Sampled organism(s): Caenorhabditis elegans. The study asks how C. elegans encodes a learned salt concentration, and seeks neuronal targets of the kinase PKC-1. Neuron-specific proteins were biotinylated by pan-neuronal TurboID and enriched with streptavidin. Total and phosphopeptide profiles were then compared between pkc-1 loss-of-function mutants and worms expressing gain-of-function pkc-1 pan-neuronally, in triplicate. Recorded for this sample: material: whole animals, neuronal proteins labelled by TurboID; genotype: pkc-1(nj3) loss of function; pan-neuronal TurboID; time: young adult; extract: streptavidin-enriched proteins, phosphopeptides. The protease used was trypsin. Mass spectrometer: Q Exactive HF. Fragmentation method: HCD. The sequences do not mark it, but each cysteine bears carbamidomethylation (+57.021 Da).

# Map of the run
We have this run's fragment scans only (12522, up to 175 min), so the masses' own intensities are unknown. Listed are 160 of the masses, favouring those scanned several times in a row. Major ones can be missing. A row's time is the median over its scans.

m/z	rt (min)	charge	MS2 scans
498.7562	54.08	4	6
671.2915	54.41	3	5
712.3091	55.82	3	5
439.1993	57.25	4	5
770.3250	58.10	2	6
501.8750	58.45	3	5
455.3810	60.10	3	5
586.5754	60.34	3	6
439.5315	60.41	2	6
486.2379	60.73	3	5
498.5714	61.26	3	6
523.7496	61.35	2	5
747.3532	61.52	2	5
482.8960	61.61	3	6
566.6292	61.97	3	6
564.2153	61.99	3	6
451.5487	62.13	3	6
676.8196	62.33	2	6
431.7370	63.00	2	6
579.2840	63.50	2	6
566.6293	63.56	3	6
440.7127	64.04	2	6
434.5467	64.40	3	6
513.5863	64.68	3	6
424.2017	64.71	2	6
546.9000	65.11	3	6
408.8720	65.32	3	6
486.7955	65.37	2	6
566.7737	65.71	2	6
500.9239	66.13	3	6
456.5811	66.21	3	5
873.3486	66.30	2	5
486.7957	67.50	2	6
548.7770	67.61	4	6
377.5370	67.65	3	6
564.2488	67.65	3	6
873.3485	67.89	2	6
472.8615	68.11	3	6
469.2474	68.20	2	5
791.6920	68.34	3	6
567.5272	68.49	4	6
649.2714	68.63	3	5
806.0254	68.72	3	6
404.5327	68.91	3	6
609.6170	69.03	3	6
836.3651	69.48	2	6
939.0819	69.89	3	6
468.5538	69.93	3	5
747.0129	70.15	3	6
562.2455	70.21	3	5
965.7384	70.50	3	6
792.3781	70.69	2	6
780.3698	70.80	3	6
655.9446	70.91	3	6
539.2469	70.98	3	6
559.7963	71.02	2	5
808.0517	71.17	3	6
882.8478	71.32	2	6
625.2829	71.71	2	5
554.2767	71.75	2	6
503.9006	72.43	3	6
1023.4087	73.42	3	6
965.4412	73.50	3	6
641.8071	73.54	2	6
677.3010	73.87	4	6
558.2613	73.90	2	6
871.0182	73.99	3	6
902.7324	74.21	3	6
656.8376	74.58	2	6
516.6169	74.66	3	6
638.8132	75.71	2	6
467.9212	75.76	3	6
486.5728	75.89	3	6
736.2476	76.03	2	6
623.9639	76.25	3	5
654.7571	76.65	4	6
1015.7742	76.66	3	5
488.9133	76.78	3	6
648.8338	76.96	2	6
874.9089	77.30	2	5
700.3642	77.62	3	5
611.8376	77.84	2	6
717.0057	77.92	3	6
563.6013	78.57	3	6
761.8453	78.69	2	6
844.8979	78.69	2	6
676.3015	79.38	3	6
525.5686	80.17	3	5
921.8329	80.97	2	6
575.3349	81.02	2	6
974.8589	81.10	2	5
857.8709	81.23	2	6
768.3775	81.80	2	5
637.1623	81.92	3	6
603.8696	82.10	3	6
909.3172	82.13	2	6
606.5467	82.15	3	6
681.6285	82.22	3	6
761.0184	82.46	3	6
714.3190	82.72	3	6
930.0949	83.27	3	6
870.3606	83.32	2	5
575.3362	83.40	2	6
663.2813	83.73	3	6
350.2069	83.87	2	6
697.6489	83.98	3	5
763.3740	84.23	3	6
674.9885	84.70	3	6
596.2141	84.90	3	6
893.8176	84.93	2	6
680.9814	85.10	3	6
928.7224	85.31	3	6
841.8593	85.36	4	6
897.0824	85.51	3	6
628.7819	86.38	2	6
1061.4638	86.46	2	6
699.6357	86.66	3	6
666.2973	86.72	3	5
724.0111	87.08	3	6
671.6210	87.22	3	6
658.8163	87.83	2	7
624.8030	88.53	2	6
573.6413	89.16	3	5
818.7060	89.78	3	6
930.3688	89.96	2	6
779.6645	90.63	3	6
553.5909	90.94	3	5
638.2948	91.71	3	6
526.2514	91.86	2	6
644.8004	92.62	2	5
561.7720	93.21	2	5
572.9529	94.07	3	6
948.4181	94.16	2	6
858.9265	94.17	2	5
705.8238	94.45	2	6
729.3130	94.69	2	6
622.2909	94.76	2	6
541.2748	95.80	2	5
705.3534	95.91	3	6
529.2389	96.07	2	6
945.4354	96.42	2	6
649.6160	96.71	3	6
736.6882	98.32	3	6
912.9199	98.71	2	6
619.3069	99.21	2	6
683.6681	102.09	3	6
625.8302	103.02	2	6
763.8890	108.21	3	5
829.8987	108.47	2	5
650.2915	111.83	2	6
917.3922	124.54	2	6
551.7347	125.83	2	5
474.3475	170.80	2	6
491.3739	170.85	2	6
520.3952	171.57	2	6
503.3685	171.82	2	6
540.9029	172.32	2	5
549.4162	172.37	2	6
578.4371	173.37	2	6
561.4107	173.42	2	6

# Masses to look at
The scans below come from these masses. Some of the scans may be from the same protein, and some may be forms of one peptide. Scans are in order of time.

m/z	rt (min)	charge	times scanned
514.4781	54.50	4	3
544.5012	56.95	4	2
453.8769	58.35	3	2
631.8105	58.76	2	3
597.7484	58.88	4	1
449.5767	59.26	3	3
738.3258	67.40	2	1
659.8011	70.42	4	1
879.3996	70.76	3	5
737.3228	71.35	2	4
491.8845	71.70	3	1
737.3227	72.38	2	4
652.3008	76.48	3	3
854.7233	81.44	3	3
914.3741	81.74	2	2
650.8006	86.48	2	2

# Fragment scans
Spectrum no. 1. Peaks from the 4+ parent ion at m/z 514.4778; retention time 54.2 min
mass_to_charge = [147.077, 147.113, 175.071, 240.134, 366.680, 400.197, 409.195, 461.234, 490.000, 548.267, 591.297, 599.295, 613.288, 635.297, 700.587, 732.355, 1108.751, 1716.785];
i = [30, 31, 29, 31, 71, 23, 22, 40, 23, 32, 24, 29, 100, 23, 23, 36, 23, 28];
Match: SSDYKGGRPHS(ph)APSSGQEK [more likely than not]; or SS(ph)DYKGGRPHSAPSSGQEK [less likely]; or S(ph)SDYKGGRPHSAPSSGQEK [less likely]
Localization is not certain.
From: K Homology domain-containing protein (imph-1, K8FE02)
Annotated peaks (first sequence):
- a2, 147.077
- y1, 147.113
- b2, 175.071
- y7²⁺, 366.680
- y4, 461.234
- y5, 548.267
- b12-H3PO4²⁺, 613.288
- y6, 635.297
- y7, 732.355

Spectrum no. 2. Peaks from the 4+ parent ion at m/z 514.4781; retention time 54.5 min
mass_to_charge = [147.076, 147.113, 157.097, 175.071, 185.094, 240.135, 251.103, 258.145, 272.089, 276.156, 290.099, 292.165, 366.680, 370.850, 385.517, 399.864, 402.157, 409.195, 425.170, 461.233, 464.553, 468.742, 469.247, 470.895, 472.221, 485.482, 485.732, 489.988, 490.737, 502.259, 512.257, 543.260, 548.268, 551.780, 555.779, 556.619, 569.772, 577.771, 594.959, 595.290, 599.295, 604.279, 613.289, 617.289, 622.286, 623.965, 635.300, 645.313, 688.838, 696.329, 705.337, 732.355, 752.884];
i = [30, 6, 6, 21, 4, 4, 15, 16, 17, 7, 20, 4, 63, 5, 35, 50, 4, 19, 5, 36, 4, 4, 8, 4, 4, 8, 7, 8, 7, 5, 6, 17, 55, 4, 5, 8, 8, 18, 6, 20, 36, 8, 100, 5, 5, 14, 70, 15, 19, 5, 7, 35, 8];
Match: SSDYKGGRPHS(ph)APSSGQEK [almost certain]
From: K Homology domain-containing protein (imph-1, K8FE02)
Annotated peaks:
- a2, 147.076
- y1, 147.113
- internal PS-CO, 157.097
- b2, 175.071
- internal PS, 185.094
- y2-H2O, 258.145
- b3-H2O, 272.089
- y2, 276.156
- b3, 290.099
- internal YK, 292.165
- y7²⁺, 366.680
- y4, 461.233
- precursor-H3PO4⁴⁺, 489.988
- b10²⁺, 543.260
- y5, 548.268
- b11-H3PO4²⁺, 577.771
- b12-H3PO4²⁺, 613.289
- y6-H2O, 617.289
- y6, 635.300
- y14-H3PO4²⁺, 688.838
- b14-H3PO4²⁺, 705.337
- y7, 732.355
- y15-H3PO4²⁺, 752.884

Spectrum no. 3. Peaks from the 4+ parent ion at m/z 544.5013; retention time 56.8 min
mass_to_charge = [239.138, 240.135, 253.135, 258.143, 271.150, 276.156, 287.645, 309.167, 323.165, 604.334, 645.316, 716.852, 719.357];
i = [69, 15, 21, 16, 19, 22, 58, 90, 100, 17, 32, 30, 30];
Match: GGRPHS(ph)APSSGQEKDGSALEK [highly likely]
From: K Homology domain-containing protein (imph-1, K8FE02)
Annotated peaks:
- b5²⁺, 253.135
- y2-H2O, 258.143
- b3, 271.150
- y2, 276.156
- b6-H3PO4²⁺, 287.645
- b7-H3PO4²⁺, 323.165
- y6, 604.334
- b7-H3PO4, 645.316
- y14²⁺, 716.852
- y7, 719.357

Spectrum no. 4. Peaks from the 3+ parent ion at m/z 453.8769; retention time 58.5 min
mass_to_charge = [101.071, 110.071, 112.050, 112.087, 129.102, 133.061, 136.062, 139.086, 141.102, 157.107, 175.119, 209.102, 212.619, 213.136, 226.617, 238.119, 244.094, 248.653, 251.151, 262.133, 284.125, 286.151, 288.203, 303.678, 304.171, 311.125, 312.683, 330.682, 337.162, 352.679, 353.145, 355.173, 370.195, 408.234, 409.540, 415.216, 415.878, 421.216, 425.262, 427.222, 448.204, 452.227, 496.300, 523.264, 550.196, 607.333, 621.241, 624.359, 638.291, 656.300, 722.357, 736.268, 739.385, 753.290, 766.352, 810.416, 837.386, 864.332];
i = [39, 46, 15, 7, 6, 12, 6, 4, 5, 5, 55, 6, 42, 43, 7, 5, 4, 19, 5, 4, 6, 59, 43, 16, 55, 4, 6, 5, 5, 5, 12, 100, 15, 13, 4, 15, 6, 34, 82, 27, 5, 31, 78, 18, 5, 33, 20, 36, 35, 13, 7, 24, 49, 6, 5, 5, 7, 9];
Match: RES(ph)PADQAHIR [almost certain]
From: Apical junction molecule ajm-1 (ajm-1, A0A1C3NSL9)
Annotated peaks:
- immonium Q, 101.071
- immonium H, 110.071
- immonium R-NH3, 112.087
- y1-H2O, 157.107
- y1, 175.119
- internal AH, 209.102
- y3²⁺, 213.136
- b4-H3PO4²⁺, 226.617
- internal DQ, 244.094
- y4²⁺, 248.653
- internal HI, 251.151
- b5-H3PO4²⁺, 262.133
- internal PAD, 284.125
- b2, 286.151
- y2, 288.203
- y5-NH3²⁺, 304.171
- b5²⁺, 311.125
- y5²⁺, 312.683
- internal QAH, 337.162
- b3-H3PO4, 355.173
- y6²⁺, 370.195
- y3-NH3, 408.234
- precursor-H3PO4³⁺, 421.216
- y3, 425.262
- precursor-NH3³⁺, 448.204
- b4-H3PO4, 452.227
- y4, 496.300
- b5-H3PO4, 523.264
- b4, 550.196
- y5-NH3, 607.333
- b5, 621.241
- y5, 624.359
- b6-H3PO4, 638.291
- y6-NH3, 722.357
- b6, 736.268
- y6, 739.385
- b7-H3PO4, 766.352
- y7, 810.416
- b8-H3PO4, 837.386
- b7, 864.332

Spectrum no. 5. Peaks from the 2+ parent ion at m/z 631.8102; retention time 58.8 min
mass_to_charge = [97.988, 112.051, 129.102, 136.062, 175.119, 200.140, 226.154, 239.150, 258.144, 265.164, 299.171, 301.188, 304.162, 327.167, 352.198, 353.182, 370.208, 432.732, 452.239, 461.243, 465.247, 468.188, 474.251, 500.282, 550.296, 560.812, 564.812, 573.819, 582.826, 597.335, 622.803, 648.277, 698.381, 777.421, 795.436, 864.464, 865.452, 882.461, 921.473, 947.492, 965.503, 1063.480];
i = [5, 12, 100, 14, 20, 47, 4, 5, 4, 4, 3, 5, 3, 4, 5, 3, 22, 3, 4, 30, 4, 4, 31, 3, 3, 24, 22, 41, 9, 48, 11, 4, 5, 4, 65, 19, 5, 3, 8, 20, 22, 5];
Match: AKTS(ph)PTPPVER [almost certain]
From: CAP-Gly domain-containing linker protein 1 homolog (clip-1, P34531)
Annotated peaks:
- y1, 175.119
- b2, 200.140
- y5²⁺, 299.171
- b3, 301.188
- y2, 304.162
- b4-H3PO4, 370.208
- y8-H3PO4²⁺, 432.732
- b4, 468.188
- y4, 500.282
- precursor-H3PO4²⁺, 582.826
- y5, 597.335
- precursor-H2O²⁺, 622.803
- b6-H2O, 648.277
- y6, 698.381
- y7-H2O, 777.421
- y7, 795.436
- y8-H3PO4, 864.464
- y9-H3PO4, 965.503
- y9, 1063.480

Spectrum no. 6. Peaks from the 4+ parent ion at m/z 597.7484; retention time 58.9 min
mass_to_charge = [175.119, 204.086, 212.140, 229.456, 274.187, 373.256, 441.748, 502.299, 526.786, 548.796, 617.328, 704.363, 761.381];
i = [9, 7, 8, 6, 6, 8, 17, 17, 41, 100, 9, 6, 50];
Match: DRKNS(ph)DSNDNANSEGSDEVVR [less likely]; or DRKNSDS(ph)NDNANSEGSDEVVR [less likely]; or DRKNSDSNDNANS(ph)EGSDEVVR [less likely]
Localization is not certain.
From: Mammalian cell Death Associated Protein related (dap-1, Q22850)
Annotated peaks (first sequence):
- y1, 175.119
- y2, 274.187
- y3, 373.256
- y4, 502.299
- y5, 617.328
- y6, 704.363
- y7, 761.381

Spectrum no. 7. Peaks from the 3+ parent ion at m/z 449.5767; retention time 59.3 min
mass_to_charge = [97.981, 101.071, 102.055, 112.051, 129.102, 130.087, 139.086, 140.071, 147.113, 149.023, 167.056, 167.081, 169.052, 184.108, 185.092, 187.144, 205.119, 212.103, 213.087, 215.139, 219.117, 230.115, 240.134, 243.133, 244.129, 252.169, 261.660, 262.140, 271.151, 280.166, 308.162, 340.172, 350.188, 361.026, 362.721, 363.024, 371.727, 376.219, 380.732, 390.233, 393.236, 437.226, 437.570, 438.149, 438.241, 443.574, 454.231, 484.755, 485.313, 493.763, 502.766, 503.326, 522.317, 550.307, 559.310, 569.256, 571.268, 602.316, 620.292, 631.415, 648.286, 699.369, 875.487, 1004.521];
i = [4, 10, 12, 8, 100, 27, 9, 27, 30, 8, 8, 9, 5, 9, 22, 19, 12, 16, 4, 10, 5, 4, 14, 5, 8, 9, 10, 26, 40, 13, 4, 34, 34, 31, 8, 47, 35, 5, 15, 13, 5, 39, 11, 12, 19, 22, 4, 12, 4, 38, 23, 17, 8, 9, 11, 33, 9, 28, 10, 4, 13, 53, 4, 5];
Match: QTIEDEKLKDK [almost certain]
From: Heat shock protein hsp-1 (hsp-1, P09446)
Annotated peaks:
- a1, 101.071
- immonium E, 102.055
- y1-H2O, 129.102
- y1-NH3, 130.087
- y1, 147.113
- b2-H2O, 212.103
- b2-NH3, 213.087
- b2, 230.115
- y2-H2O, 244.129
- y2, 262.140
- y6-H2O²⁺, 371.727
- y6²⁺, 380.732
- y3, 390.233
- y7²⁺, 438.241
- precursor-H2O³⁺, 443.574
- b4-H2O, 454.231
- y4-H2O, 485.313
- y8-H2O²⁺, 493.763
- y8²⁺, 502.766
- y4, 503.326
- y9-H2O²⁺, 550.307
- y9²⁺, 559.310
- b5-H2O, 569.256
- y5, 631.415
- y7, 875.487
- y8, 1004.521

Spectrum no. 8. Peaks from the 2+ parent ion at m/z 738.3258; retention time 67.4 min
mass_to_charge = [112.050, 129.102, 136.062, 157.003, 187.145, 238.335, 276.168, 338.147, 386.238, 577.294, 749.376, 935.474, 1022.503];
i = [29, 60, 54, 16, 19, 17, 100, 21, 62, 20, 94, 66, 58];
Match: QSS(ph)ASSVTASVDTR [about even]; or QS(ph)SASSVTASVDTR [about even]
Localization is not certain.
From: Protein SZT2 (CELE_F54B3.1, O62263)
Annotated peaks (first sequence):
- y2, 276.168
- y5, 577.294
- y7, 749.376
- y9, 935.474
- y10, 1022.503

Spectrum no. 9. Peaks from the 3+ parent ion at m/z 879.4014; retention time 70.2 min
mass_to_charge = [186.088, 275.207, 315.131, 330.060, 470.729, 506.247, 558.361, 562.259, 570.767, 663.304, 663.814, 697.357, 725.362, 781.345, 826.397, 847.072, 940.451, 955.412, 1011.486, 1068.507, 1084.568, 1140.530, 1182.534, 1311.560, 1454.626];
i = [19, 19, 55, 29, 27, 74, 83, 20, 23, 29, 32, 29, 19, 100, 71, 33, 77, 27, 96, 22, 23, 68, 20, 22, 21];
Match: RPLESNENAENAENLDDS(ph)PVSKK [almost certain]
From: DZF domain-containing protein (zfr-1, E9RKC7)
Annotated peaks:
- internal NA, 186.088
- y2, 275.207
- internal ENA, 315.131
- b8²⁺, 470.729
- b9²⁺, 506.247
- y5, 558.361
- b10-NH3²⁺, 562.259
- b10²⁺, 570.767
- b12²⁺, 663.304
- b6, 697.357
- y6, 725.362
- b7, 826.397
- b8, 940.451
- y8, 955.412
- b9, 1011.486
- y9, 1068.507
- y10-H3PO4, 1084.568
- b10, 1140.530
- y10, 1182.534
- y11, 1311.560
- b13, 1454.626

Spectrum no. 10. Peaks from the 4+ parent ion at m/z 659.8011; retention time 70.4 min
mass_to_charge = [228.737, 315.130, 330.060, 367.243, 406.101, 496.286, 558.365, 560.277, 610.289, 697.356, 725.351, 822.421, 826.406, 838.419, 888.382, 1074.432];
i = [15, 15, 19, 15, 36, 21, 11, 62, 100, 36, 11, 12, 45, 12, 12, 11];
The same neutral mass as scan 9, at another charge and at about the same time. The peaks in common include scan 9's b6, b7, y5 and y6.
Match: RPLESNENAENAENLDDS(ph)PVSKK [more likely than not]; or RPLESNENAENAENLDDSPVS(ph)KK [less likely]
Localization is not certain.
From: DZF domain-containing protein (zfr-1, E9RKC7)
Annotated peaks (first sequence):
- internal ENA, 315.130
- b3, 367.243
- b4, 496.286
- y5, 558.365
- b6, 697.356
- y6, 725.351
- b7, 826.406

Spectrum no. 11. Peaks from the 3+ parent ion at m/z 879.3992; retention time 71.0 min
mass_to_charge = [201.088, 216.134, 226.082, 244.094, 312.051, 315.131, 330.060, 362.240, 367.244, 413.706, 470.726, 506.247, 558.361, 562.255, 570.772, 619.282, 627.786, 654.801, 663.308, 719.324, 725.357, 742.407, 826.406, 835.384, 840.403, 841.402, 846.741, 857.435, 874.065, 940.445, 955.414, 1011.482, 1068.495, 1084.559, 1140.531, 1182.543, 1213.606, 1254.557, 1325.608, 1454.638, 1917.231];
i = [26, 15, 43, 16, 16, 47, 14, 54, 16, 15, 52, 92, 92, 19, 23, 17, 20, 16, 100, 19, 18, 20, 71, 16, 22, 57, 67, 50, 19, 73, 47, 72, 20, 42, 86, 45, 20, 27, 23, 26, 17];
The same precursor as scan 9. Recurring here: that scan's b10²⁺, b12²⁺, b13, y5, y6, y8, y9 and y10.
Match: RPLESNENAENAENLDDS(ph)PVSKK [almost certain]
From: DZF domain-containing protein (zfr-1, E9RKC7)
Annotated peaks:
- internal AE, 201.088
- internal SK, 216.134
- internal NE-H2O, 226.082
- internal NE, 244.094
- internal ENA, 315.131
- y3, 362.240
- b3, 367.244
- b7²⁺, 413.706
- b8²⁺, 470.726
- b9²⁺, 506.247
- y5, 558.361
- b10-NH3²⁺, 562.255
- b10²⁺, 570.772
- b11-NH3²⁺, 619.282
- b11²⁺, 627.786
- b12-NH3²⁺, 654.801
- b12²⁺, 663.308
- b13-NH3²⁺, 719.324
- y6, 725.357
- y7-H3PO4, 742.407
- b7, 826.406
- b15²⁺, 841.402
- precursor-H3PO4³⁺, 846.741
- y8-H3PO4, 857.435
- b8, 940.445
- y8, 955.414
- b9, 1011.482
- y9, 1068.495
- y10-H3PO4, 1084.559
- b10, 1140.531
- y10, 1182.543
- y11-H3PO4, 1213.606
- b11, 1254.557
- b12, 1325.608
- b13, 1454.638

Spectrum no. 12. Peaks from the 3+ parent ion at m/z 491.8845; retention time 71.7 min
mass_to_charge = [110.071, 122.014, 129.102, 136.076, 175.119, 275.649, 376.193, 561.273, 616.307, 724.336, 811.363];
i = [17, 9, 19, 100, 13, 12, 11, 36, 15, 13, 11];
Match: STS(ph)PPLSYGQSNR [more likely than not]; or S(ph)TSPPLSYGQSNR [less likely]; or ST(ph)SPPLSYGQSNR [less likely]
Localization is not certain.
From: Prion-like (glutamine/asparagine-rich) domain bearing protein pqn-59 (pqn-59, O61708)
Annotated peaks (first sequence):
- immonium Y, 136.076
- y1, 175.119
- y3, 376.193
- y5, 561.273
- y6, 724.336
- y7, 811.363

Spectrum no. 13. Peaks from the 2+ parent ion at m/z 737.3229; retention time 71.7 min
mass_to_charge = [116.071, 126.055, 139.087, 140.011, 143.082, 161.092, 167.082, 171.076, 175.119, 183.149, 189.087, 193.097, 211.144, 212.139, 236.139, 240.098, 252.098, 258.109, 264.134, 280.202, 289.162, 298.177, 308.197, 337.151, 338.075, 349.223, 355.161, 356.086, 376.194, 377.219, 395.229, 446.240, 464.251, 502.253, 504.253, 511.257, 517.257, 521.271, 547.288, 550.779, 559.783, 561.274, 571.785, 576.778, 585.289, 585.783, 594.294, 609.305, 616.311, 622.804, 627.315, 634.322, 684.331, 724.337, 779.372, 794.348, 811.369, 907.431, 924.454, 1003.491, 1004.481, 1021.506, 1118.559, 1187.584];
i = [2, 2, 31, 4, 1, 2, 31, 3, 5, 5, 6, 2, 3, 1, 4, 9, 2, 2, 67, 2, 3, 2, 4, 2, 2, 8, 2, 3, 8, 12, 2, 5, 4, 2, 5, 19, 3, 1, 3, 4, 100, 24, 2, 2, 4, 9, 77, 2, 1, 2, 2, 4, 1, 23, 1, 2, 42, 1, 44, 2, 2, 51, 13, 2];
Match: STS(ph)PPLSYGQSNR [almost certain]
From: Prion-like (glutamine/asparagine-rich) domain bearing protein pqn-59 (pqn-59, O61708)
Annotated peaks:
- a2, 161.092
- b2-H2O, 171.076
- y1, 175.119
- internal PL-CO, 183.149
- b2, 189.087
- internal PL, 211.144
- b3-H3PO4, 258.109
- y2, 289.162
- internal PLS, 298.177
- internal PPL, 308.197
- b3-H2O, 338.075
- b4-H3PO4, 355.161
- b3, 356.086
- y3, 376.194
- internal PPLS, 395.229
- y9-H2O²⁺, 502.253
- y4, 504.253
- y9²⁺, 511.257
- y10-H2O²⁺, 550.779
- y10²⁺, 559.783
- y5, 561.274
- y11-H3PO4²⁺, 594.294
- y6, 724.337
- y7-NH3, 794.348
- y7, 811.369
- y8-NH3, 907.431
- y8, 924.454
- y9-H2O, 1003.491
- y9-NH3, 1004.481
- y9, 1021.506
- y10, 1118.559
- y11-H3PO4, 1187.584

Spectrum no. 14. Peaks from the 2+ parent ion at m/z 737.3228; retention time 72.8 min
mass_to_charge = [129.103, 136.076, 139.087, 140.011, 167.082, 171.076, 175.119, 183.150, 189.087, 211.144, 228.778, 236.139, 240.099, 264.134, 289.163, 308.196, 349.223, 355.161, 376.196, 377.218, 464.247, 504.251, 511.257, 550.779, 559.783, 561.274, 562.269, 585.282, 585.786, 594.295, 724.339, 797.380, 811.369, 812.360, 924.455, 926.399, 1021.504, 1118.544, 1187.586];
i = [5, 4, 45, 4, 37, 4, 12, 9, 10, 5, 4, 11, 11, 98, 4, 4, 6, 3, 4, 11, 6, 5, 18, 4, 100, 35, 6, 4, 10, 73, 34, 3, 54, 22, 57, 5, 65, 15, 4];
Same precursor as scan 13. Recurring here: scan 13's y4, y5, y6, y7, y8, y9, y9²⁺ and y10²⁺.
Match: STS(ph)PPLSYGQSNR [almost certain]
From: Prion-like (glutamine/asparagine-rich) domain bearing protein pqn-59 (pqn-59, O61708)
Annotated peaks:
- immonium Y, 136.076
- b2-H2O, 171.076
- y1, 175.119
- internal PL-CO, 183.150
- b2, 189.087
- internal PL, 211.144
- y2, 289.163
- internal PPL, 308.196
- b4-H3PO4, 355.161
- y3, 376.196
- y4, 504.251
- y9²⁺, 511.257
- y10-H2O²⁺, 550.779
- y10²⁺, 559.783
- y5, 561.274
- y11-H3PO4²⁺, 594.295
- y6, 724.339
- y7, 811.369
- y8, 924.455
- y9, 1021.504
- y11-H3PO4, 1187.586

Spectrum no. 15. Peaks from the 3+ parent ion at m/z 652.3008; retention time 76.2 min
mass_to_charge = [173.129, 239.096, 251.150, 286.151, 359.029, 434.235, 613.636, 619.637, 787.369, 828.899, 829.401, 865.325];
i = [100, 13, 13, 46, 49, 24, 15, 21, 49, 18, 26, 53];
Match: SIS(ph)SSREDLLSEHATSR [less likely]; or SISS(ph)SREDLLSEHATSR [less likely]; or SISSS(ph)REDLLSEHATSR [less likely]
Localization is not certain.
From: Apical junction molecule ajm-1 (ajm-1, A0A1C3NSL9)
Annotated peaks (first sequence):
- a2, 173.129
- y5²⁺, 286.151
- y4, 434.235
- precursor-H3PO4³⁺, 619.637
- y7, 787.369
- y15-H3PO4²⁺, 828.899
- y15-H3PO4²⁺+i, 829.401

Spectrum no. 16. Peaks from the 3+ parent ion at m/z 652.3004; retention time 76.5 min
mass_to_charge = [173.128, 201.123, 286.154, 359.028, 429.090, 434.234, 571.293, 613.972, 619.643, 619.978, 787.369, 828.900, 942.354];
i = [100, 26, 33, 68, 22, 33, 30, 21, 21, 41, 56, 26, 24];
Match: SIS(ph)SSREDLLSEHATSR [less likely]; or SISS(ph)SREDLLSEHATSR [less likely]; or SISSS(ph)REDLLSEHATSR [less likely]
Localization is not certain.
From: Apical junction molecule ajm-1 (ajm-1, A0A1C3NSL9)
Annotated peaks (first sequence):
- a2, 173.128
- b2, 201.123
- y5²⁺, 286.154
- y4, 434.234
- y5, 571.293
- precursor-H3PO4³⁺, 619.643
- precursor-H3PO4³⁺+i, 619.978
- y7, 787.369
- y15-H3PO4²⁺, 828.900
- b8, 942.354

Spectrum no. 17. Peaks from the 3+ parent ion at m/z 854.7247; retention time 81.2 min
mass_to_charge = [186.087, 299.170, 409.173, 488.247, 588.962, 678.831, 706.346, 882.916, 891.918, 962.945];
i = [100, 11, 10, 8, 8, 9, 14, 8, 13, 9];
Match: GQITAAGTPTGTLNGHGPGS(ph)PSIM(ox)DK isolated at M+1 [less likely]; or GQITAAGT(ph)PTGTLNGHGPGSPSIM(ox)DK isolated at M+1 [less likely]; or GQIT(ph)AAGTPTGTLN(deam)GHGPGSPSIM(ox)DK [less likely]
From: FERM domain-containing protein (frm-4, Q95Q79), if the peptide is right
Annotated peaks (first sequence):
- b2, 186.087
- b3, 299.170
- y3, 409.173
- y6, 706.346

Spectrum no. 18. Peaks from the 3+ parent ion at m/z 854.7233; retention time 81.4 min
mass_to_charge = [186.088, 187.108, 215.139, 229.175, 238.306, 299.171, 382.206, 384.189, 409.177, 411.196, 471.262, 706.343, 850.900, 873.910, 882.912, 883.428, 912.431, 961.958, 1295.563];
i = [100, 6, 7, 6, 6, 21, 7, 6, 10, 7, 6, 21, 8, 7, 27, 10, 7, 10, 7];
Match: GQITAAGTPTGTLNGHGPGS(ph)PSIM(ox)DK isolated at M+1 [less likely]; or GQITAAGT(ph)PTGTLNGHGPGSPSIM(ox)DK isolated at M+1 [less likely]; or GQITAAGT(ph)PTGTLN(deam)GHGPGSPSIM(ox)DK [less likely]; or GQITAAGTPT(ph)GTLNGHGPGSPSIM(ox)DK isolated at M+1 [less likely]
From: FERM domain-containing protein (frm-4, Q95Q79), if the peptide is right
Annotated peaks (first sequence):
- b2, 186.088
- internal IT, 215.139
- b3, 299.171
- b4-H2O, 382.206
- y3, 409.177
- b5, 471.262
- y6, 706.343

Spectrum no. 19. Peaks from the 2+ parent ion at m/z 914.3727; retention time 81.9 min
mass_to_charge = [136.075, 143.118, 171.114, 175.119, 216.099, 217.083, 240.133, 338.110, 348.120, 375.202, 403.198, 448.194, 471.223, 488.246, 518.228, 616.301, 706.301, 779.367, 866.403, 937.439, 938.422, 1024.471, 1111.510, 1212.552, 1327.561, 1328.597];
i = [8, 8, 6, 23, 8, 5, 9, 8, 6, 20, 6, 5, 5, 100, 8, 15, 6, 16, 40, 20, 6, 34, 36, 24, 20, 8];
Match: GLS(ph)YDTSSASYQPTDR [almost certain]
From: Prion-like (glutamine/asparagine-rich) domain bearing protein pqn-59 (pqn-59, O61708)
Annotated peaks:
- immonium Y, 136.075
- a2, 143.118
- b2, 171.114
- y1, 175.119
- internal DT, 217.083
- b3-H3PO4, 240.133
- b3, 338.110
- b4-H3PO4, 403.198
- y4-NH3, 471.223
- y4, 488.246
- b5-H3PO4, 518.228
- y5, 616.301
- b7-H3PO4, 706.301
- y6, 779.367
- y7, 866.403
- y8, 937.439
- y9, 1024.471
- y10, 1111.510
- y11, 1212.552
- y12, 1327.561

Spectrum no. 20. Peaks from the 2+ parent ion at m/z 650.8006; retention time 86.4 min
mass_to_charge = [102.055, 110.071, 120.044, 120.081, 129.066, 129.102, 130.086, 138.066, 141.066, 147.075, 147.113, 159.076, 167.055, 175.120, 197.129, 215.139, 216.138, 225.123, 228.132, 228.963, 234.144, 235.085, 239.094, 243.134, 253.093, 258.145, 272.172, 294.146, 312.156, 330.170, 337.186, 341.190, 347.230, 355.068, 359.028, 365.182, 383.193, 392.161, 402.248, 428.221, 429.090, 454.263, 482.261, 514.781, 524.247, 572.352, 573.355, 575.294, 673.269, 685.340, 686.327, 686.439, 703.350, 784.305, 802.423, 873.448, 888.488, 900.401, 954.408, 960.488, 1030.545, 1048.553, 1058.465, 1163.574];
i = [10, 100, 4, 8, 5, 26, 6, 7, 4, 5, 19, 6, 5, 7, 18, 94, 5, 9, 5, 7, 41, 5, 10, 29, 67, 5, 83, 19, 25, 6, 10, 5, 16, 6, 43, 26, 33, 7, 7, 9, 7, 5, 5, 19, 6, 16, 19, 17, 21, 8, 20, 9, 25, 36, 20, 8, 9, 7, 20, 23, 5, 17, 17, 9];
Match: ELSAVQFSS(ph)PR [almost certain]
From: Apical junction molecule ajm-1 (ajm-1, A0A1C3NSL9)
Annotated peaks:
- a1, 102.055
- immonium F, 120.081
- internal SA-H2O, 141.066
- internal SA, 159.076
- y1, 175.120
- a2, 215.139
- b2-H2O, 225.123
- internal VQ, 228.132
- b2, 243.134
- internal SAV, 258.145
- y2, 272.172
- b3-H2O, 312.156
- b3, 330.170
- y3-H3PO4, 341.190
- b4-H2O, 383.193
- y6-H2O²⁺, 392.161
- y4-H3PO4, 428.221
- b5-H2O, 482.261
- y5-H3PO4, 575.294
- y5, 673.269
- y6-H3PO4, 703.350
- y6-NH3, 784.305
- y7-H3PO4, 802.423
- y8-H3PO4, 873.448
- y7, 900.401
- y8-NH3, 954.408
- y9-H3PO4, 960.488
- y9, 1058.465

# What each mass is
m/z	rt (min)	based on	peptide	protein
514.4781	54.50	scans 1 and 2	SSDYKGGRPHS(ph)APSSGQEK	imph-1
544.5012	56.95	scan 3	GGRPHS(ph)APSSGQEKDGSALEK	imph-1
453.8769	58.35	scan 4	RES(ph)PADQAHIR	ajm-1
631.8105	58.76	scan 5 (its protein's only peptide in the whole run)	AKTS(ph)PTPPVER	clip-1 (rests on one peptide)
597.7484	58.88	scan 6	DRKNS(ph)DSNDNANSEGSDEVVR (site uncertain)	dap-1
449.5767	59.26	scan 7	QTIEDEKLKDK	hsp-1
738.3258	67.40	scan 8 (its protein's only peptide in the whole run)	QSS(ph)ASSVTASVDTR (site uncertain)	Protein SZT2 (O62263) (rests on one peptide)
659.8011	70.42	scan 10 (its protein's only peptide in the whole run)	RPLESNENAENAENLDDS(ph)PVSKK (site uncertain)	zfr-1 (rests on one peptide)
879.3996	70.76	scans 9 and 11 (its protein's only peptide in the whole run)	RPLESNENAENAENLDDS(ph)PVSKK	zfr-1 (rests on one peptide)
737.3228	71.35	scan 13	STS(ph)PPLSYGQSNR	pqn-59
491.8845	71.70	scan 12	STS(ph)PPLSYGQSNR (site uncertain)	pqn-59
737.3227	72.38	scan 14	STS(ph)PPLSYGQSNR	pqn-59
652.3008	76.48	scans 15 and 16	SIS(ph)SSREDLLSEHATSR (site uncertain)	ajm-1
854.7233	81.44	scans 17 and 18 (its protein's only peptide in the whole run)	GQITAAGTPTGTLNGHGPGS(ph)PSIM(ox)DK isolated at M+1 (only a guess)	frm-4, if the peptide is right (rests on one peptide)
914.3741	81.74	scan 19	GLS(ph)YDTSSASYQPTDR	pqn-59
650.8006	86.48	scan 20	ELSAVQFSS(ph)PR	ajm-1

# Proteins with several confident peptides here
- Scans 1, 2 and 3: 2 peptides of K Homology domain-containing protein (imph-1, K8FE02). These scans cover residues 800-825 of its 854 residues.
- Scans 4, 15, 16 and 20: 3 peptides of Apical junction molecule ajm-1 (ajm-1, A0A1C3NSL9). These scans cover residues 303-319, 1147-1157 and 1613-1623 of its 1644 residues.
- Scans 12, 13, 14 and 19: 2 peptides of Prion-like (glutamine/asparagine-rich) domain bearing protein pqn-59 (pqn-59, O61708). These scans cover residues 433-461 of its 712 residues.